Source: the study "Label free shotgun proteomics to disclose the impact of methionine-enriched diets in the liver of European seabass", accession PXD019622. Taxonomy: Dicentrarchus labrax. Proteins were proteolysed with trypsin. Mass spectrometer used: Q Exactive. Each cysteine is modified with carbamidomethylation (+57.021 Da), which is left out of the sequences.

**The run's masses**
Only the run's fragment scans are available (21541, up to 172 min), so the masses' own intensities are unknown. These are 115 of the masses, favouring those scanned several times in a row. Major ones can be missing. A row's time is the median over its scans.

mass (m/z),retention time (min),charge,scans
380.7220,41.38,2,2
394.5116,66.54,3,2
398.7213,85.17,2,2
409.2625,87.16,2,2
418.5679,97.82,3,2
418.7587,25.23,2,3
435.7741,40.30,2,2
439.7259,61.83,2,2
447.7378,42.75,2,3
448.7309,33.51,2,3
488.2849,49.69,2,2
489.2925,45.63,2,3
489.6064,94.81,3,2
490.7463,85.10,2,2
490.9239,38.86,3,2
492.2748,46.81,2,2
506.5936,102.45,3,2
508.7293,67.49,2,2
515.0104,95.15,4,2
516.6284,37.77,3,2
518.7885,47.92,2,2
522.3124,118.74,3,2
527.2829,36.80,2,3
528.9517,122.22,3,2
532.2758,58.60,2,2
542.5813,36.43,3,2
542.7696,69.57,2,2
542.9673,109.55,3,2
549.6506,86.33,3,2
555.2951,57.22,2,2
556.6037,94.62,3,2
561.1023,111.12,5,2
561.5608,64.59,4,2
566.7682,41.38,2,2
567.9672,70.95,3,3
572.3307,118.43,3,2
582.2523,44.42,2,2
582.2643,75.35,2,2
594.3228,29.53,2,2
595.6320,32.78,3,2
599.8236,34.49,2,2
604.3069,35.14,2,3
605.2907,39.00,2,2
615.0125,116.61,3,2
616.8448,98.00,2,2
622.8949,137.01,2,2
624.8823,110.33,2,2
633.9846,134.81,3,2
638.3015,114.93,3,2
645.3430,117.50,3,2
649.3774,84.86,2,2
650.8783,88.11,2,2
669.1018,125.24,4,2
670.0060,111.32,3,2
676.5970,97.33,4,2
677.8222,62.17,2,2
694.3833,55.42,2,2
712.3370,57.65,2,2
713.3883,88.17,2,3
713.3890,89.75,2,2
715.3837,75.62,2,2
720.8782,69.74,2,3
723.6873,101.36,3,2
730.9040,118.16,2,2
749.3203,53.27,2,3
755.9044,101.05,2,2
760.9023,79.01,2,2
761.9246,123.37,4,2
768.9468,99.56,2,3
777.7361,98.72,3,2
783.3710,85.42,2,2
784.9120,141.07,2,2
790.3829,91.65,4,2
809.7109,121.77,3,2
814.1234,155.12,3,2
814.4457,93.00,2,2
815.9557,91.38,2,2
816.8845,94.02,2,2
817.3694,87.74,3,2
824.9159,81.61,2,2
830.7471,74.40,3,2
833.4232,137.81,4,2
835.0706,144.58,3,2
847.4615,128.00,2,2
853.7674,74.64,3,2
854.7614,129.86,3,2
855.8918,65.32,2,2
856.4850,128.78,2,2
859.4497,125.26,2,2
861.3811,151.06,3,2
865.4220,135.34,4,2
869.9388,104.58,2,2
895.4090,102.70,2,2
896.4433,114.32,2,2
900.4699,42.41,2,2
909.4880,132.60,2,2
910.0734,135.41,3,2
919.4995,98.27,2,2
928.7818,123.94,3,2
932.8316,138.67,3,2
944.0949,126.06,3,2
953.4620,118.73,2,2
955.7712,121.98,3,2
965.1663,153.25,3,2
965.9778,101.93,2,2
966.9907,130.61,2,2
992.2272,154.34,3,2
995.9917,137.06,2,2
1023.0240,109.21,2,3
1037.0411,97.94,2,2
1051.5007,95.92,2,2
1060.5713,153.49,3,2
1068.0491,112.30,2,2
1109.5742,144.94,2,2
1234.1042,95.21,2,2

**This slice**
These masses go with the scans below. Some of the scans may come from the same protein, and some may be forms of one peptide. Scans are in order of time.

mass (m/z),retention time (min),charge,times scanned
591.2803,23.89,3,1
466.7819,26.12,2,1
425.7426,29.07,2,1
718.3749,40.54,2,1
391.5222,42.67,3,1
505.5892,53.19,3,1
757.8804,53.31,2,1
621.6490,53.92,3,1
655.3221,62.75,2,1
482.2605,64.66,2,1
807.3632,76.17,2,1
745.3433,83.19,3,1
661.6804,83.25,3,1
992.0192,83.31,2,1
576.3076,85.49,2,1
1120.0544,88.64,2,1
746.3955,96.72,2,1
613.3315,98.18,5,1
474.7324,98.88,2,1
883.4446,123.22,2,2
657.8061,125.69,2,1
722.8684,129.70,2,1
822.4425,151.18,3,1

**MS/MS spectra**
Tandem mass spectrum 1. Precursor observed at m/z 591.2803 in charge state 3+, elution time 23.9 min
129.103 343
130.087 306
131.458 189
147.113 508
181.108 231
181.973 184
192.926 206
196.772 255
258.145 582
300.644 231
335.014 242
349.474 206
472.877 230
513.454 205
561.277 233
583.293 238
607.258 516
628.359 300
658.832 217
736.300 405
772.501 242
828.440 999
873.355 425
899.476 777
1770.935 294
Call: RPLNFAEAHESDEEK
Match confidence: very likely, 90%
Protein: Calpain, small subunit 1 b (capns1b, A0A8P4FZM4)
Fragment matches: b7 828.440, b8 899.476, y2-H2O 258.145, y5 607.258, y1 147.113, y7 873.355, y6 736.300, y1-H2O 129.103, y1-NH3 130.087, b5 628.359, b10++ 583.293

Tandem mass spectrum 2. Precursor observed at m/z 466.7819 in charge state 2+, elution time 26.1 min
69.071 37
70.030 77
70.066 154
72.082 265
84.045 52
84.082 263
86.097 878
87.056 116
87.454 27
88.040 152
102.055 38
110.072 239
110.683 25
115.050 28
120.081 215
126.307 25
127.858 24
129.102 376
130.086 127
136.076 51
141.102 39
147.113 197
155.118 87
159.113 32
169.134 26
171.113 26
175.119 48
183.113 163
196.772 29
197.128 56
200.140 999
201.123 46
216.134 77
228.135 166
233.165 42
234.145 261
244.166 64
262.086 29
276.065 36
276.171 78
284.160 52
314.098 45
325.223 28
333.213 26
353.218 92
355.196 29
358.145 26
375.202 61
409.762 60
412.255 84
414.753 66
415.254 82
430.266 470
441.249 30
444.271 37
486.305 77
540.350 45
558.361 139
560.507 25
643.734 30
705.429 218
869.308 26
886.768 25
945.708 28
Call: NLFKPVSK
Match confidence: near certain, 99%
Protein: GDH/6PGL endoplasmic bifunctional protein (h6pd, A0A8P4G5N0)
Fragment matches: a2 200.140, imm(L/I) 86.097, y4 430.266, y1-H2O 129.102, imm(V) 72.082, imm(K-NH3) 84.082, y2 234.145, y6 705.429, imm(F) 120.081, y1 147.113, b2 228.135, imm(P) 70.066, y5 558.361, y1-NH3 130.086, a1 87.056, y6++ 353.218, y4-H2O 412.255, int(FK) 276.171, y2-H2O 216.134, int(LFKP) 486.305, b3 375.202, y7++ 409.762, int(PV) 197.128, int(PVS) 284.160, y5-H2O 540.350, int(KPV) 325.223, y3 333.213, int(PV-CO) 169.134

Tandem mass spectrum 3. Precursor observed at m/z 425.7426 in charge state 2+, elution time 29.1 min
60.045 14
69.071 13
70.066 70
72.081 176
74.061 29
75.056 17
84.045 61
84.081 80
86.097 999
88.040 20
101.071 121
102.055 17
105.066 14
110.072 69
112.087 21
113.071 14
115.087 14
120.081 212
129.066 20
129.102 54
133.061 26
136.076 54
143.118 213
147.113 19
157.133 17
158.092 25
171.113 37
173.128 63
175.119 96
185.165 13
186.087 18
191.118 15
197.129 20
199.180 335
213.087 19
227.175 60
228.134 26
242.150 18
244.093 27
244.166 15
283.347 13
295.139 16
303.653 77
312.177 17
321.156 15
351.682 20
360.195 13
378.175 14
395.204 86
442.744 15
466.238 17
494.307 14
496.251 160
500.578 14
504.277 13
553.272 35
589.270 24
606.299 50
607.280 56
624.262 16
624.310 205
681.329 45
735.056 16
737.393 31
Call: LLQTGYR
Match confidence: near certain, 99%
Protein: STEAP family member 4 (LOC127366687, A0A8C4EMN5)
Fragment matches: imm(L/I) 86.097, a2 199.180, y5 624.310, y4 496.251, imm(Q) 101.071, y1 175.119, y3 395.204, y5-H2O++ 303.653, imm(Q-NH3) 84.045, b2 227.175, y5-NH3 607.280, imm(Y) 136.076, y5-H2O 606.299, y6 737.393, imm(T) 74.061, y1-NH3 158.092, imm(R-NH3) 112.087, int(LQ) 242.150, y2-NH3 321.156, y3-NH3 378.175, y6-H2O++ 360.195

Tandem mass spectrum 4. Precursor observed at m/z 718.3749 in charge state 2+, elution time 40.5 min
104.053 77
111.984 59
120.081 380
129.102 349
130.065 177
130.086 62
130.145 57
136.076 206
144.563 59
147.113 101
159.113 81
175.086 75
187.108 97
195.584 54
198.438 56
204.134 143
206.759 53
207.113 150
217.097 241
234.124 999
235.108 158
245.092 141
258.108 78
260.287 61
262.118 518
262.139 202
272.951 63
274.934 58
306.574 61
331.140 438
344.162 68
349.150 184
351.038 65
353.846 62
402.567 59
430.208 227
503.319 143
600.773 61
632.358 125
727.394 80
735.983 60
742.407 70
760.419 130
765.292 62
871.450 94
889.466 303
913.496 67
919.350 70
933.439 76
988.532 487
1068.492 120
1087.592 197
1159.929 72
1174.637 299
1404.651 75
Call: NFSVVEQEKIDK
Match confidence: near certain, 99%
Protein: Beta-enolase (A0A8C4E093)
Fragment matches: a2 234.124, b2 262.118, y8 988.532, b3-H2O 331.140, imm(F) 120.081, y1-H2O 129.102, y7 889.466, y10 1174.637, int(FS-H2O) 217.097, b4-H2O 430.208, y2 262.139, y9 1087.592, b3 349.150, int(FS) 235.108, int(FS-CO) 207.113, y4 503.319, b2-NH3 245.092, y6 760.419, y5 632.358, y1 147.113, int(SV) 187.108, y7-H2O 871.450, int(SV-CO) 159.113, int(EQ) 258.108, b8 933.439, y6-H2O 742.407, y1-NH3 130.086

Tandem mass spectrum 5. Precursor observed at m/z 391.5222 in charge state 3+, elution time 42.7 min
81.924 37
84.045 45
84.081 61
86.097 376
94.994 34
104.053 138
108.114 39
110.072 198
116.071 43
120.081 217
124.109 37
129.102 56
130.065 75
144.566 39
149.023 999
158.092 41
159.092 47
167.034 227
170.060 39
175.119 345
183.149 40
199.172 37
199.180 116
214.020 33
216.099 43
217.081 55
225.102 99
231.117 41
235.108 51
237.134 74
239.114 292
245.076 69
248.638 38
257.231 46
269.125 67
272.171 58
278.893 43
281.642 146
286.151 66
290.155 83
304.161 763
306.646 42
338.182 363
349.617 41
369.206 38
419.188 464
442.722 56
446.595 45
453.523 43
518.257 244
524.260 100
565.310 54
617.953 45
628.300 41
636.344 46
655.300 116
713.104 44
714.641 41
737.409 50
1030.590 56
Call: THVWMVDER
Match confidence: near certain, 99%
Protein: GDH/6PGL endoplasmic bifunctional protein (h6pd, A0A8P4G5N0)
Fragment matches: y2 304.161, y3 419.188, b3 338.182, y1 175.119, b2 239.114, y4 518.257, imm(H) 110.072, imm(M) 104.053, b5 655.300, b4 524.260, int(HV) 237.134, int(DE) 245.076, y2-H2O 286.151, int(DE-CO) 217.081, imm(W) 159.092, imm(E-H2O) 84.045, y1-NH3 158.092, int(MV) 231.117

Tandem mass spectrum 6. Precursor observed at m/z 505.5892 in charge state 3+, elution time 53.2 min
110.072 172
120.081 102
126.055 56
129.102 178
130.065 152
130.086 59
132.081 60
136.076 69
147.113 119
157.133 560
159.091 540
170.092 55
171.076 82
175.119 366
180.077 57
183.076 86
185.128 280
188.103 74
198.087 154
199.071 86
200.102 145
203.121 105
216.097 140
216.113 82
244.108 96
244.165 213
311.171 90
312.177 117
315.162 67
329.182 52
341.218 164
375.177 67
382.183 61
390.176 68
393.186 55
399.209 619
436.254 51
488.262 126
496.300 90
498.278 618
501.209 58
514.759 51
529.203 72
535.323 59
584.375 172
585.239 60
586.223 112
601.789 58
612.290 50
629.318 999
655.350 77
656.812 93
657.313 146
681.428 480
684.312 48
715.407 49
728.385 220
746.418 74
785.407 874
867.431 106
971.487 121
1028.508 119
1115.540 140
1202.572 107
Call: LAQSSGWGVMVSHR
Match confidence: near certain, 99%
Protein: Beta-enolase (A0A8C4E093)
Fragment matches: y5 629.318, y7 785.407, y3 399.209, y4 498.278, a2 157.133, imm(W) 159.091, y1 175.119, b2 185.128, y6 728.385, imm(H) 110.072, int(QS-H2O) 198.087, y12-H2O++ isotope 657.313, int(AQ) 200.102, y10 1115.540, int(QS) 216.097, y8 971.487, y9 1028.508, y2 312.177, y11 1202.572, int(GW) 244.108, y12-H2O++ 656.812, int(GW-CO) 216.113, int(QS-CO) 188.103, y5++ 315.162, y3-NH3 382.183, y11++ 601.789, y9++ 514.759, y5-NH3 612.290

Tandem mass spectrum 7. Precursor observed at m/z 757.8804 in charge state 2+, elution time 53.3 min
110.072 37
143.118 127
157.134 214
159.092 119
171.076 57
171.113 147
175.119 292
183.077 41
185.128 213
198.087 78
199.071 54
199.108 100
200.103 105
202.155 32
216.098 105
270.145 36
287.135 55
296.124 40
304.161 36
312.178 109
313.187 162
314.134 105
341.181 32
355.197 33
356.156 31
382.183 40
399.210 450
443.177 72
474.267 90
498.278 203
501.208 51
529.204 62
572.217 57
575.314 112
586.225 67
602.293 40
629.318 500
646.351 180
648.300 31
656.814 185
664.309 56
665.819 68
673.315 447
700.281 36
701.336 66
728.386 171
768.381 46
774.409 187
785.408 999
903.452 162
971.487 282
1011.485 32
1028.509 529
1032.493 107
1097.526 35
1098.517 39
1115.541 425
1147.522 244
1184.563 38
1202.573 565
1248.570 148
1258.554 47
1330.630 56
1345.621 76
Same neutral mass as scan 6, at another charge and at about the same time. The peaks in common include that scan's y4, y5, y6, y7, y8, y9, y10 and y11.
Call: LAQSSGWGVMVSHR
Match confidence: near certain, 99%
Protein: Beta-enolase (A0A8C4E093)
Fragment matches: y7 785.408, y11 1202.573, y9 1028.509, y5 629.318, y3 399.210, y10 1115.541, y1 175.119, y8 971.487, a2 157.134, b2 185.128, y4 498.278, y12-H2O++ 656.814, y6 728.386, b3 313.187, imm(W) 159.092, y2 312.178, int(AQ) 200.103, int(QS) 216.098, int(QS-H2O) 198.087, y12++ 665.819, y13++ 701.336, y12 1330.630, int(AQS) 287.135, y7-NH3 768.381, y3-NH3 382.183, y10-NH3 1098.517, y11-H2O 1184.563, imm(H) 110.072, y10-H2O 1097.526, y9-NH3 1011.485

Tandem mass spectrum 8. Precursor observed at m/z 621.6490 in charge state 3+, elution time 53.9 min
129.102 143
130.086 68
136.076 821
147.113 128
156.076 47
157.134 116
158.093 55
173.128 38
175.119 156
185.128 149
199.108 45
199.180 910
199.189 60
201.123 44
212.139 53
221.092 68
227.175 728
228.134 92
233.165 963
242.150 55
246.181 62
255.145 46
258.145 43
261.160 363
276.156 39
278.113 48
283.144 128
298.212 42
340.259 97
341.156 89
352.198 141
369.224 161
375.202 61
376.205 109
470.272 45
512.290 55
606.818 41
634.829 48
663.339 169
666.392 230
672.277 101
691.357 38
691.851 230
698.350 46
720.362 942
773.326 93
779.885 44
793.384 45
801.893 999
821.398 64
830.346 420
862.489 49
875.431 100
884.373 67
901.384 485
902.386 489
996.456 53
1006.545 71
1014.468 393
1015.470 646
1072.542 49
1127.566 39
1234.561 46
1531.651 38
Call: LFYGGGGGMGSGRPVTPPR
Match confidence: near certain, 99%
Protein: Serine/threonine-protein phosphatase (PPP1CC, E6ZH57)
Fragment matches: y17++ 801.893, a2 233.165, y16++ 720.362, imm(Y) 136.076, b2 261.160, y6 666.392, y15++ 691.851, y14++ 663.339, y3 369.224, y1 175.119, y3-NH3 352.198, y18++ 875.431, y10-NH3 1006.545, int(YG) 221.092, y1-NH3 158.093, y10++ 512.290, y8-NH3 862.489, int(YGG) 278.113, y13++ 634.829, y2-NH3 255.145, y17-NH3++ 793.384, int(TP) 199.108, y4 470.272, int(VT) 201.123, int(VT-CO) 173.128
Apparently also in the isolation window: LIIAGTSCYSR [z=2] - b2 227.175, b3 340.259, y5 672.277, y6 773.326, y7 830.346, y8 901.384, y9 1014.468

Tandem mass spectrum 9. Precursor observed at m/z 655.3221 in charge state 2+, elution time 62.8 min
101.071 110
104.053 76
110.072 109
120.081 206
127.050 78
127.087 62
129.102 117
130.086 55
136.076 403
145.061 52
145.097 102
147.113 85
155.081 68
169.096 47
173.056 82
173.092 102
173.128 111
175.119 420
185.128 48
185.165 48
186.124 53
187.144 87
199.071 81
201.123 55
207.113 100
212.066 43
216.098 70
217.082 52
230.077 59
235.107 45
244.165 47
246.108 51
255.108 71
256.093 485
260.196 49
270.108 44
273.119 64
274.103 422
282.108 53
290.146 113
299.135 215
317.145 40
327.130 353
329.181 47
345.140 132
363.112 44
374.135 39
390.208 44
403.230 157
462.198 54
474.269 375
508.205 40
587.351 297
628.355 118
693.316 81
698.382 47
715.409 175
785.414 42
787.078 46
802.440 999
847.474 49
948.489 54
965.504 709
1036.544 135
Call: GDTAYSQLALDR
Match confidence: near certain, 99%
Protein: Trimethyllysine dioxygenase, mitochondrial (tmlhe, A0A8P4FWU6)
Fragment matches: y7 802.440, y8 965.504, b3-H2O 256.093, b3 274.103, y1 175.119, imm(Y) 136.076, y4 474.269, b4-H2O 327.130, y5 587.351, y6 715.409, y3 403.230, y9 1036.544, b4 345.140, y2 290.146, imm(Q) 101.071, int(TA-CO) 145.097, int(TA) 173.092, int(AY-CO) 207.113, b2 173.056, int(DT-H2O) 199.071, int(SQ) 216.098, int(TA-H2O) 155.081, y2-NH3 273.119, int(DT) 217.082, a2 145.061, a3 246.108, int(LA) 185.128, y6-NH3 698.382, int(SQL) 329.181, int(AY) 235.107, y7-NH3 785.414, b5 508.205, a4 317.145

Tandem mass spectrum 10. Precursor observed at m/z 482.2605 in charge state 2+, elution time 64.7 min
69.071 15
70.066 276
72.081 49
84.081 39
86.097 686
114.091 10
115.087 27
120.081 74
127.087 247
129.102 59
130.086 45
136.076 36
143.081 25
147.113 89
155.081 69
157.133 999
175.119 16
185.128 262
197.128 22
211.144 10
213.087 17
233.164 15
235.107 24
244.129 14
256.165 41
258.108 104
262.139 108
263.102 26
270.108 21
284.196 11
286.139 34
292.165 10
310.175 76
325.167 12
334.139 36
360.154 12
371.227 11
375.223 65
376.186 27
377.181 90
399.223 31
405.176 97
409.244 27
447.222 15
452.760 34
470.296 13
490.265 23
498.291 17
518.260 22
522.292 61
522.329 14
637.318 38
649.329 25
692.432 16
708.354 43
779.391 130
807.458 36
Call: AIAADFIDK
Match confidence: near certain, 99%
Protein: Dehydrogenase/reductase SDR family member 6 (A0A8C4DI87)
Fragment matches: a2 157.133, imm(L/I) 86.097, b2 185.128, y7 779.391, y2 262.139, int(AAD) 258.108, int(AADF) 405.176, y1 147.113, imm(F) 120.081, y3 375.223, y4 522.292, y1-H2O 129.102, y1-NH3 130.086, y6 708.354, b3 256.165, imm(K-NH3) 84.081, y5 637.318, int(ADF) 334.139, int(DFI) 376.186, int(AA-CO) 115.087, int(DF) 263.102, int(AA) 143.081, int(DF-CO) 235.107, int(ADFI) 447.222, y2-H2O 244.129

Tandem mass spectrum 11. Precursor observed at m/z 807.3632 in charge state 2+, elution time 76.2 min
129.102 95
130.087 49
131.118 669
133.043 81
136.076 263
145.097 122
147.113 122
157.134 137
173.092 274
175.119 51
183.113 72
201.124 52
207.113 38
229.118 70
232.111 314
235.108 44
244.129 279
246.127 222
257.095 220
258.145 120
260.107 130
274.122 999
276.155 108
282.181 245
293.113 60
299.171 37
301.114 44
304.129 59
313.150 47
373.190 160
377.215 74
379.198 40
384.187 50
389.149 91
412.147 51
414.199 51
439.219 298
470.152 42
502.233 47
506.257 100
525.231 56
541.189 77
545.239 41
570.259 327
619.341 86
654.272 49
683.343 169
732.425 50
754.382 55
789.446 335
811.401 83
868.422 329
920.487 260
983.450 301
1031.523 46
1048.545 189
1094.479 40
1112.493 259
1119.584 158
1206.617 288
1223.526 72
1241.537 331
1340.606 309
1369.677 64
Call: LCVEEDGGALMYEK
Match confidence: near certain, 99%
Protein: GDH/6PGL endoplasmic bifunctional protein (h6pd, A0A8P4G5N0)
Fragment matches: b2 274.122, y11 1241.537, y8 868.422, y4 570.259, int(CV-CO) 232.111, y12 1340.606, y9 983.450, y3 439.219, imm(Y) 136.076, y10 1112.493, a2 246.127, y5 683.343, b3 373.190, int(CV) 260.107, y1 147.113, y2-H2O 258.145, y2 276.155, y1-H2O 129.102, int(CVE) 389.149, y7 811.401, imm(C(cam)) 133.043, y11-H2O 1223.526, int(VE) 229.118, int(YE) 293.113, y6 754.382, int(VE-CO) 201.124, y1-NH3 130.087, b4 502.233, int(DGGA) 301.114, y10-H2O 1094.479, int(GGAL) 299.171
Apparently also in the isolation window: TAAYSAQMGLIETTR [z=2] - b2 173.092, y1 175.119, b3 244.129, y3 377.215, y4 506.257, y5 619.341, y6 732.425, y7 789.446, y8 920.487, y9 1048.545, y10 1119.584, y11 1206.617, y12 1369.677

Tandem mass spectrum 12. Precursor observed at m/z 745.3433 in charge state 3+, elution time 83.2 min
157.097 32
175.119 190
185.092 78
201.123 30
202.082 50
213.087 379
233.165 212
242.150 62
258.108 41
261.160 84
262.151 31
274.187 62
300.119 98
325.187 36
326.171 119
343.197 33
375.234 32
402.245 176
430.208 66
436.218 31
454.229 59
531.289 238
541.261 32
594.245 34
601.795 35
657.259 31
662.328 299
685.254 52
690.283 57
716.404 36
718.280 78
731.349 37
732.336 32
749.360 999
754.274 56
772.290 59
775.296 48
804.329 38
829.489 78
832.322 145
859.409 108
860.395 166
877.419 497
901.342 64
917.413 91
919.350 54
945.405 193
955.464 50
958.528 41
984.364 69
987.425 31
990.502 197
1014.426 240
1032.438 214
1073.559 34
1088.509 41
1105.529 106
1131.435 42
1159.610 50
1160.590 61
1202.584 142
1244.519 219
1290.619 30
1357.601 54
Call: IFCCHGGLSPDLQSMEQVR
Match confidence: near certain, 99%
Protein: Serine/threonine-protein phosphatase (PPP1CC, E6ZH57)
Fragment matches: y6 749.360, y7 877.419, int(PD) 213.087, y5 662.328, b9-H2O 1014.426, y4 531.289, b11 1244.519, b9 1032.438, a2 233.165, y8 990.502, b8 945.405, y1 175.119, y3 402.245, y7-NH3 860.395, b7 832.322, y10 1202.584, int(PDL) 326.171, y7-H2O 859.409, y9 1105.529, int(SPD) 300.119, a8 917.413, b2 261.160, int(SP) 185.092, b5 718.280, y7-H2O++ 430.208, y2 274.187, int(LQ) 242.150, int(PDLQ) 454.229, a5 690.283, b12 1357.601, b6 775.296, y9-NH3 1088.509, int(EQ) 258.108, a7 804.329, y6-H2O 731.349, y10++ 601.795, y6-NH3 732.336, int(SP-CO) 157.097, int(PDLQS) 541.261, y17++ 987.425, int(LS) 201.123

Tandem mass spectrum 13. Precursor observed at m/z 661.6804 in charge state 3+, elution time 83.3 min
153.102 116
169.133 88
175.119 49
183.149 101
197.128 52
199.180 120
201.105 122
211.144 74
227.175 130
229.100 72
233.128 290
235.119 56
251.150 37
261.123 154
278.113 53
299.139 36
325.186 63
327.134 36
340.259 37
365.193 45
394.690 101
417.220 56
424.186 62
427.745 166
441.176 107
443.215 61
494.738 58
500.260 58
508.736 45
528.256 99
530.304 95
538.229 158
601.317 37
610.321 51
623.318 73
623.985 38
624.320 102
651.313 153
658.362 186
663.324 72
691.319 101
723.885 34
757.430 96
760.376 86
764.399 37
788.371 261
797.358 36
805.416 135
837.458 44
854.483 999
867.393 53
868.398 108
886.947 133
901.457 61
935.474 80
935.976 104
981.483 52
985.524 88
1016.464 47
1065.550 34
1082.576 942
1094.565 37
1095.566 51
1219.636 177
Call: IPYYNIHPMPVQLNQR
Match confidence: near certain, 99%
Protein: GDH/6PGL endoplasmic bifunctional protein (h6pd, A0A8P4G5N0)
Fragment matches: y7 854.483, y9 1082.576, int(PY-CO) 233.128, int(PYYNIH) 788.371, y5 658.362, y10 1219.636, y7++ 427.745, int(PYYN) 538.229, int(PY) 261.123, b5 651.313, y13++ 805.416, y14++ 886.947, int(PM-CO) 201.105, int(YYN) 441.176, y15++ isotope 935.976, a2 183.149, int(YNIH) 528.256, y6 757.430, y4 530.304, int(PV-CO) 169.133, y8 985.524, y15++ 935.474, b2 211.144, a5 623.318, int(PM) 229.100, int(PVQ) 325.186, int(PYY) 424.186, b7 901.457, y3 417.220, int(HP) 235.119, int(YN) 278.113, b8-NH3 981.483, int(PV) 197.128, y10++ 610.321, y1 175.119, int(NIH) 365.193, y7-NH3 837.458, y15+++ 623.985, b6 764.399, int(IH) 251.150, int(YY-CO) 299.139, int(YY) 327.134, y9-NH3 1065.550, y12++ 723.885

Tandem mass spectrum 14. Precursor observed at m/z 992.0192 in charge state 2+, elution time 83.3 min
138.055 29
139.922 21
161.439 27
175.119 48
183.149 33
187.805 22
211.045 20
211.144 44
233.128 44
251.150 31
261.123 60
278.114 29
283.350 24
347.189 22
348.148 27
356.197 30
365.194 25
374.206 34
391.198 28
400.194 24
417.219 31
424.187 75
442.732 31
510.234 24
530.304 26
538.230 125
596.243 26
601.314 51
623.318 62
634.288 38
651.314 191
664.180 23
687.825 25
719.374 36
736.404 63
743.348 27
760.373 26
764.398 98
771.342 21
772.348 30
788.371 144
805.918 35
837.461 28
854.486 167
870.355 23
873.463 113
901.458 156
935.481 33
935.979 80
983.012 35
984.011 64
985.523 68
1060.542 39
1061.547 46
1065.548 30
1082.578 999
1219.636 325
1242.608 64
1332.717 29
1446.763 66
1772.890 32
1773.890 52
Same neutral mass as scan 13, in a different charge state and at about the same time. The peaks in common include that scan's y1, y3, y4, y7, y8, y9, y10 and y15++.
Call: IPYYNIHPMPVQLNQR
Match confidence: near certain, 99%
Protein: GDH/6PGL endoplasmic bifunctional protein (h6pd, A0A8P4G5N0)
Fragment matches: y9 1082.578, y10 1219.636, b5 651.314, y7 854.486, b7 901.458, int(PYYNIH) 788.371, int(PYYN) 538.230, a7 873.463, b6 764.398, int(PYY) 424.187, y8 985.523, y12 1446.763, a6 736.404, a5 623.318, int(PY) 261.123, y14 isotope 1773.890, y1 175.119, b2 211.144, int(PY-CO) 233.128, b5-NH3 634.288, precursor-H2O++ 983.012, b3 374.206, a2 183.149, y15++ 935.481, y14 1772.890, int(IH) 251.150, y3 417.219, b3-H2O 356.197, y9-NH3 1065.548, int(YN) 278.114, y11 1332.717, y7-NH3 837.461, int(YNI) 391.198, y4 530.304, int(NIH) 365.194, y3-NH3 400.194

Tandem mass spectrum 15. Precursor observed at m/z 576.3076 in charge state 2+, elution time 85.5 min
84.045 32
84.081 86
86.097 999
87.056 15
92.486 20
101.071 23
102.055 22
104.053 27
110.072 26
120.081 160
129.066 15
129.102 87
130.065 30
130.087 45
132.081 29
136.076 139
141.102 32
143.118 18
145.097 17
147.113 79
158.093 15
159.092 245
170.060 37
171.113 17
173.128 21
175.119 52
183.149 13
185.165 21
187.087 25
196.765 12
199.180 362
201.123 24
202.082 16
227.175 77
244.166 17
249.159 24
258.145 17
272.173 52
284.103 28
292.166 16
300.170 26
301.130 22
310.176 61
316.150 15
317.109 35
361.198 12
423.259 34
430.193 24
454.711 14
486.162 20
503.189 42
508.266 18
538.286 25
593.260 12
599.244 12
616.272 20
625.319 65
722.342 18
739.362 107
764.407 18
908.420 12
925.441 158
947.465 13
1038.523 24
Call: ILWNSDIYK
Match confidence: near certain, 99%
Protein: Trimethyllysine dioxygenase, mitochondrial (tmlhe, A0A8P4FWU6)
Fragment matches: imm(L/I) 86.097, a2 199.180, imm(W) 159.092, y7 925.441, imm(Y) 136.076, y6 739.362, y1-H2O 129.102, imm(K-NH3) 84.081, y1 147.113, b2 227.175, y5 625.319, y2 310.176, y1-NH3 130.087, int(WNSD) 503.189, int(NSD) 317.109, y3 423.259, int(LW) 300.170, y4 538.286, int(NSDI) 430.193, y8 1038.523, int(WN) 301.130, y6-NH3 722.342, y2-H2O 292.166, int(NS) 202.082, imm(N) 87.056, int(SDI) 316.150, y7-NH3++ 454.711, y7-NH3 908.420

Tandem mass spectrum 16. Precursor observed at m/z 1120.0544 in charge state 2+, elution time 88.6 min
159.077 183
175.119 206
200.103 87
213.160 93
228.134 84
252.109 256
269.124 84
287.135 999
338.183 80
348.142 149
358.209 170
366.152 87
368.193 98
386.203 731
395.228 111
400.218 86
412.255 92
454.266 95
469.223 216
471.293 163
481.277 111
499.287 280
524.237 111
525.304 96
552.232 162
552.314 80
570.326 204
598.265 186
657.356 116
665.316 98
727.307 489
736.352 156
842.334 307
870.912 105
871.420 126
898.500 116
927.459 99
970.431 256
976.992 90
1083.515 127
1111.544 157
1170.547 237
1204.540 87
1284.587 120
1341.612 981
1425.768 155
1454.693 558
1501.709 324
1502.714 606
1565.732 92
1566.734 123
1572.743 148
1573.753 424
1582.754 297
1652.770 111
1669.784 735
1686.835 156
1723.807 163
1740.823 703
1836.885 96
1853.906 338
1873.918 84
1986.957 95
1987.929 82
Call: SAQVLASQLGNSLKDEEMYR
Match confidence: near certain, 99%
Protein: GDH/6PGL endoplasmic bifunctional protein (h6pd, A0A8P4G5N0)
Fragment matches: b3 287.135, y11 1341.612, y14 1669.784, b4 386.203, y15 1740.823, y12 1454.693, y5 727.307, y16 1853.906, y6 842.334, y13 1582.754, b5 499.287, y7 970.431, y9 1170.547, y3 469.223, y1 175.119, b6 570.326, y4 598.265, b2 159.077, a4 358.209, y15-NH3 1723.807, a5 471.293, precursor-NH3++ 1111.544, y8 1083.515, y15++ isotope 871.420, y13-NH3 isotope 1566.734, y10 1284.587, b9 898.500, b7 657.356, y14-NH3 1652.770, b5-H2O 481.277, y15++ 870.912, y16++ 927.459, b4-H2O 368.193, y16-NH3 1836.885, int(VL) 213.160, y13-NH3 1565.732, int(AQVL) 412.255, y17++ 976.992, int(AQ) 200.103, int(LASQ) 400.218, b3-H2O 269.124, int(QV) 228.134, b6-H2O 552.314, y2 338.183

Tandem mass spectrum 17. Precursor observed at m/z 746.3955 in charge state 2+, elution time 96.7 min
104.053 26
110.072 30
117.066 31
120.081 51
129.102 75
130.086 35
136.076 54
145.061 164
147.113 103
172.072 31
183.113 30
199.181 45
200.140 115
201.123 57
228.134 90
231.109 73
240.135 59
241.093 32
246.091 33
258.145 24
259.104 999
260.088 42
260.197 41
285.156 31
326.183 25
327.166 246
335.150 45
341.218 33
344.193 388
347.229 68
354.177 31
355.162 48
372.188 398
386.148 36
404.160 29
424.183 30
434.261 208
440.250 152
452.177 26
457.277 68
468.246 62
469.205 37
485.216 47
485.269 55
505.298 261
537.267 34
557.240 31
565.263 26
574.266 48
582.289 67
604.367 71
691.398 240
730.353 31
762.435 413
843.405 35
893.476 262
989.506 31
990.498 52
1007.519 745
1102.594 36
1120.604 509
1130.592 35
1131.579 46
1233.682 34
Call: SGNIINMASVASSIK
Match confidence: near certain, 99%
Protein: Dehydrogenase/reductase SDR family member 6 (A0A8C4DI87)
Fragment matches: b3 259.104, y10 1007.519, y11 1120.604, y8 762.435, b4 372.188, a4 344.193, y9 893.476, y5 505.298, y7 691.398, y4 434.261, b2 145.061, int(NI-CO) 200.140, y1 147.113, int(NI) 228.134, y1-H2O 129.102, a3 231.109, y6 604.367, y3 347.229, a5 457.277, b6-NH3 582.289, b5-NH3 468.246, int(ASV-H2O) 240.135, int(SI) 201.123, b5 485.269, y10-NH3 990.498, b4-NH3 355.162, y2 260.197, y11-H2O 1102.594, y1-NH3 130.086, y12 1233.682, int(NII) 341.218, int(NM) 246.091, b3-H2O 241.093, y10-H2O 989.506, b4-H2O 354.177, int(GNI) 285.156, a2 117.066, int(GN) 172.072, b7 730.353, int(SI-H2O) 183.113, int(NMAS) 404.160, imm(M) 104.053, int(ASV) 258.145

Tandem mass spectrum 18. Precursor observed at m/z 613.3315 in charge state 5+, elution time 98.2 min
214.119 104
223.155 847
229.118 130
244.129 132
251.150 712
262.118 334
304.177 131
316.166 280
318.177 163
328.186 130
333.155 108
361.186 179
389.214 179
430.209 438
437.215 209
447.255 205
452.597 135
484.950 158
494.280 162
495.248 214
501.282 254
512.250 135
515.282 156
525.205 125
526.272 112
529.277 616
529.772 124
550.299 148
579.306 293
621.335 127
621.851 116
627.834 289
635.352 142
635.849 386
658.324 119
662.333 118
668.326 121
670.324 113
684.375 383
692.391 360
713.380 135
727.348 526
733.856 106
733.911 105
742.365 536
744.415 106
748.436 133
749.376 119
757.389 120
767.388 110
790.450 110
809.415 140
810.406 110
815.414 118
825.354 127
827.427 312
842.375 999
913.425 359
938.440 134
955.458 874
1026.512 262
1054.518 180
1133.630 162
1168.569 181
Call: HIADLAGHKDVILPVPAFNVIN[+0.9840]GGSHAGNK
Match confidence: near certain, 99%
Protein: Beta-enolase (A0A8C4E093)
Fragment matches: y9 842.375, y10 955.458, a2 223.155, b2 251.150, int(PAFNV) 529.277, y15++ 742.365, y8 727.348, int(PAFN) 430.209, b12++ 635.849, b13++ 692.391, int(FN) 262.118, b11++ 579.306, int(PAF) 316.166, y15+++ 495.248, b4 437.215, y12 1168.569, y11 1054.518, int(FNV) 361.186, y4 389.214, y3 318.177, b14+++ 494.280, b5 550.299, y10-NH3 938.440, y2-NH3 244.129, b3-H2O 304.177, int(DL) 229.118, int(DVI) 328.186, y9-NH3 825.354, b6 621.335, b10++ 529.772, y13++ 658.324, b8 815.414, y7 670.324, y5 526.272, b15++ 790.450, int(AFN) 333.155, y15-NH3++ 733.856, int(NV) 214.119

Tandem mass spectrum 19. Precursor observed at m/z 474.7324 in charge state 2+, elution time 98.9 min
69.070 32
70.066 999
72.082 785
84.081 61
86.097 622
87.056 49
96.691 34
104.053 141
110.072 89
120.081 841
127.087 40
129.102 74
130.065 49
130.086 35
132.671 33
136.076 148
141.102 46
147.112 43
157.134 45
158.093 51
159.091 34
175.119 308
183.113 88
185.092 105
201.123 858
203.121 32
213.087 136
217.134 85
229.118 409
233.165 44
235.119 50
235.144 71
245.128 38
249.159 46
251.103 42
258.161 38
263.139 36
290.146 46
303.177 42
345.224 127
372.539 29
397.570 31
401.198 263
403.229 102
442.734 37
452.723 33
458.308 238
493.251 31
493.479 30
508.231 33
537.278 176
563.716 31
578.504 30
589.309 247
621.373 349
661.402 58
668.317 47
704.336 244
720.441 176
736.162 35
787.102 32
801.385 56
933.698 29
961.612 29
Call: FPDWLDR
Match confidence: near certain, 99%
Protein: STEAP family member 4 (LOC127366687, A0A8C4EMN5)
Fragment matches: imm(P) 70.066, int(LD-CO) 201.123, imm(F) 120.081, imm(L/I) 86.097, int(LD) 229.118, y1 175.119, y6++ 401.198, y4 589.309, y5 704.336, int(PD) 213.087, int(PD-CO) 185.092, y3 403.229, a2 217.134, y6 801.385, y1-NH3 158.093, y2 290.146, b2 245.128, imm(W) 159.091

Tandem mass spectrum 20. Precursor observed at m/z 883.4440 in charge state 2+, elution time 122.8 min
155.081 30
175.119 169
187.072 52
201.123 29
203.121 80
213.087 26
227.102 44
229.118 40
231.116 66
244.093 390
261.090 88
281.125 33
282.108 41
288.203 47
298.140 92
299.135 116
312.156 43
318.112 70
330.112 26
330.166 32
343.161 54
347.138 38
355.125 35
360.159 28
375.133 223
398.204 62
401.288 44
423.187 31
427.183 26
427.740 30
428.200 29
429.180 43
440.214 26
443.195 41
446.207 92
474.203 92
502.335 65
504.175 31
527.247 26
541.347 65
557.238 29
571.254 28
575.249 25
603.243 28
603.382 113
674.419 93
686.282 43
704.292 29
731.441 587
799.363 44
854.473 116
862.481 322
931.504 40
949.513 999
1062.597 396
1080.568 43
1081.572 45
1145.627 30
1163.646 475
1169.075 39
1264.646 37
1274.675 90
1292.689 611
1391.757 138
Call: none found

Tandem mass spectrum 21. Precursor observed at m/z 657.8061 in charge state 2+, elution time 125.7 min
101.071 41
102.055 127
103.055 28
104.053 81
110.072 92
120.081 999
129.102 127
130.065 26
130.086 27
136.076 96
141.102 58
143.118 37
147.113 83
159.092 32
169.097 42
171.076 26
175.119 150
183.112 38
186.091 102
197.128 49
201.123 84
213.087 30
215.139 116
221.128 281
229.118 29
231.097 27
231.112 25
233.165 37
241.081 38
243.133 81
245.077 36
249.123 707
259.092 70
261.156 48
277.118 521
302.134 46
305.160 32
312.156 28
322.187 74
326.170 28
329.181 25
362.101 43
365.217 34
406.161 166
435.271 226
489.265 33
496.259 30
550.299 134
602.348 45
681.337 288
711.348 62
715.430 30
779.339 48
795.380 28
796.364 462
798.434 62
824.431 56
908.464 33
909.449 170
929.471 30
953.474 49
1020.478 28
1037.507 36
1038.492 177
Call: FEESNWSLFR
Match confidence: very likely, 90%
Protein: Protein kinase domain-containing protein (LOC127370456, A0A8C4DFK2)
Fragment matches: imm(F) 120.081, a2 249.123, b2 277.118, y3 435.271, y8 1038.492, y7 909.449, b3 406.161, y1 175.119, imm(E) 102.055, int(SL) 201.123, y2 322.187, int(EE) 259.092, int(SL-H2O) 183.112, int(EE-H2O) 241.081, imm(W) 159.092, y2-NH3 305.160, int(EE-CO) 231.097
Apparently also in the isolation window: KIEDLGAAMEEALILDNK [z=3] - y1 147.113, y2 261.156, y4 489.265, y5 602.348, y6 715.430, b8 798.434, b9 929.471

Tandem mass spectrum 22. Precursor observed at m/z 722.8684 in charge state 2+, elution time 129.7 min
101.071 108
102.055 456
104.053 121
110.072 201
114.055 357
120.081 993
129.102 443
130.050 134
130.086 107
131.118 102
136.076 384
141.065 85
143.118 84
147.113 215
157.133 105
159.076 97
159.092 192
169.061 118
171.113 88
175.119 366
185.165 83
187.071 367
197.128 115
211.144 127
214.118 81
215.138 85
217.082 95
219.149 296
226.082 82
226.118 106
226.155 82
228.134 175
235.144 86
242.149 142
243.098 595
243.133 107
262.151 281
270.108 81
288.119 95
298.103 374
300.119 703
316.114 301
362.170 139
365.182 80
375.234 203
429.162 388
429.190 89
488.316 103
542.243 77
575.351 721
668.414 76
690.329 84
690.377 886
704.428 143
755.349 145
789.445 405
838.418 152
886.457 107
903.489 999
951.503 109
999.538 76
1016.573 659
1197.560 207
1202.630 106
Call: [+42.0106]-AEGELNVDSLISR
Match confidence: near certain, 99%
Protein: Serine/threonine-protein phosphatase (LOC127356043, A0A8P4KK70)
Fragment matches: y8 903.489, y6 690.377, y5 575.351, b3 300.119, y9 1016.573, b2 243.098, imm(E) 102.055, y7 789.445, b4 429.162, int(EGE-H2O) 298.103, int(EG) 187.071, y1 175.119, b1 114.055, int(EGE) 316.114, y2 262.151, y3 375.234, int(LN) 228.134, b7 755.349, int(EG-H2O) 169.061, y8-NH3 886.457, int(EL) 243.133, y11 1202.630, y4 488.316, int(EG-CO) 159.076, int(EL-CO) 215.138, int(NV) 214.118, b5 542.243, y9-NH3 999.538

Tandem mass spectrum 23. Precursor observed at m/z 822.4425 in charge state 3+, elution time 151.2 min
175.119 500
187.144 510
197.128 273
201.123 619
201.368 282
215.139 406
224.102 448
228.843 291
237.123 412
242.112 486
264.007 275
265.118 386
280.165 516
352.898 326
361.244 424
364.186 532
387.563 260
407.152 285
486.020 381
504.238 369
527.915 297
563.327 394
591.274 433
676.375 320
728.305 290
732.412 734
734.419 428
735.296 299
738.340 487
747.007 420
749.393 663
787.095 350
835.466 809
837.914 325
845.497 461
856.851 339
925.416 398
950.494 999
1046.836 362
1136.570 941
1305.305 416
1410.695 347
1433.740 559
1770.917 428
Call: TYVLQNSLLPSIWDTGLELFR
Match confidence: very likely, 90%
Protein: Cullin-4A (A0A8C4ER86)
Fragment matches: y8 950.494, y9 1136.570, y7 835.466, y12 1433.740, b3 364.186, y1 175.119, y6 734.419, b16-H2O 1770.917, a2 237.123, b2 265.118

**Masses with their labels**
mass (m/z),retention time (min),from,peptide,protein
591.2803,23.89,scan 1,RPLNFAEAHESDEEK,capns1b
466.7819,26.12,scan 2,NLFKPVSK,h6pd
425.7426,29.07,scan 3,LLQTGYR,STEAP family member 4 (A0A8C4EMN5)
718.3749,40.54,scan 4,NFSVVEQEKIDK,Beta-enolase (A0A8C4E093)
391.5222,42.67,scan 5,THVWMVDER,h6pd
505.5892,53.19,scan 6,LAQSSGWGVMVSHR,Beta-enolase (A0A8C4E093)
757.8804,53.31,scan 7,LAQSSGWGVMVSHR,Beta-enolase (A0A8C4E093)
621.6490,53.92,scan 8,LFYGGGGGMGSGRPVTPPR,PPP1CC
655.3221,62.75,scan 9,GDTAYSQLALDR,tmlhe
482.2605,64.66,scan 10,AIAADFIDK,Dehydrogenase/reductase SDR family member 6 (A0A8C4DI87)
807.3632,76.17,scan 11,LCVEEDGGALMYEK,h6pd
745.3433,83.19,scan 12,IFCCHGGLSPDLQSMEQVR,PPP1CC
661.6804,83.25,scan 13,IPYYNIHPMPVQLNQR,h6pd
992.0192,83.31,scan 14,IPYYNIHPMPVQLNQR,h6pd
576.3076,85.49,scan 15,ILWNSDIYK,tmlhe
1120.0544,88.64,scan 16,SAQVLASQLGNSLKDEEMYR,h6pd
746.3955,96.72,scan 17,SGNIINMASVASSIK,Dehydrogenase/reductase SDR family member 6 (A0A8C4DI87)
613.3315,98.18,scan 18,HIADLAGHKDVILPVPAFNVIN[+0.9840]GGSHAGNK,Beta-enolase (A0A8C4E093)
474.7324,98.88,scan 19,FPDWLDR,STEAP family member 4 (A0A8C4EMN5)
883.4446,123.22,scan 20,not assigned,-
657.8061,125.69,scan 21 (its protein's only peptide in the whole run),FEESNWSLFR,Protein kinase domain-containing protein (A0A8C4DFK2) (rests on one peptide)
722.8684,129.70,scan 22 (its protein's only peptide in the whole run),[+42.0106]-AEGELNVDSLISR,Serine/threonine-protein phosphatase (A0A8P4KK70) (rests on one peptide)
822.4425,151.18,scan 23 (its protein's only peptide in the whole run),TYVLQNSLLPSIWDTGLELFR,Cullin-4A (A0A8C4ER86) (rests on one peptide)

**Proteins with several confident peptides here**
- Scans 2, 5, 11, 13, 14 and 16: 5 peptides of GDH/6PGL endoplasmic bifunctional protein (h6pd, A0A8P4G5N0). These scans cover residues 187-206, 417-424, 614-622 and 646-675 of its 791 residues.
- Scans 3 and 19: 2 peptides of STEAP family member 4 (LOC127366687, A0A8C4EMN5). These scans cover residues 42-48 and 283-289 of its 504 residues.
- Scans 4, 6, 7 and 18: 3 peptides of Beta-enolase (A0A8C4E093). These scans cover residues 108-119, 160-189 and 386-399 of its 478 residues.
- Scans 8 and 12: 2 peptides of Serine/threonine-protein phosphatase (PPP1CC, E6ZH57). These scans cover residues 169-187 and 303-321 of its 325 residues.
- Scans 9 and 15: 2 peptides of Trimethyllysine dioxygenase, mitochondrial (tmlhe, A0A8P4FWU6). These scans cover residues 137-145 and 217-228 of its 408 residues.
- Scans 10 and 17: 2 peptides of Dehydrogenase/reductase SDR family member 6 (A0A8C4DI87). These scans cover residues 149-163 and 184-192 of its 269 residues.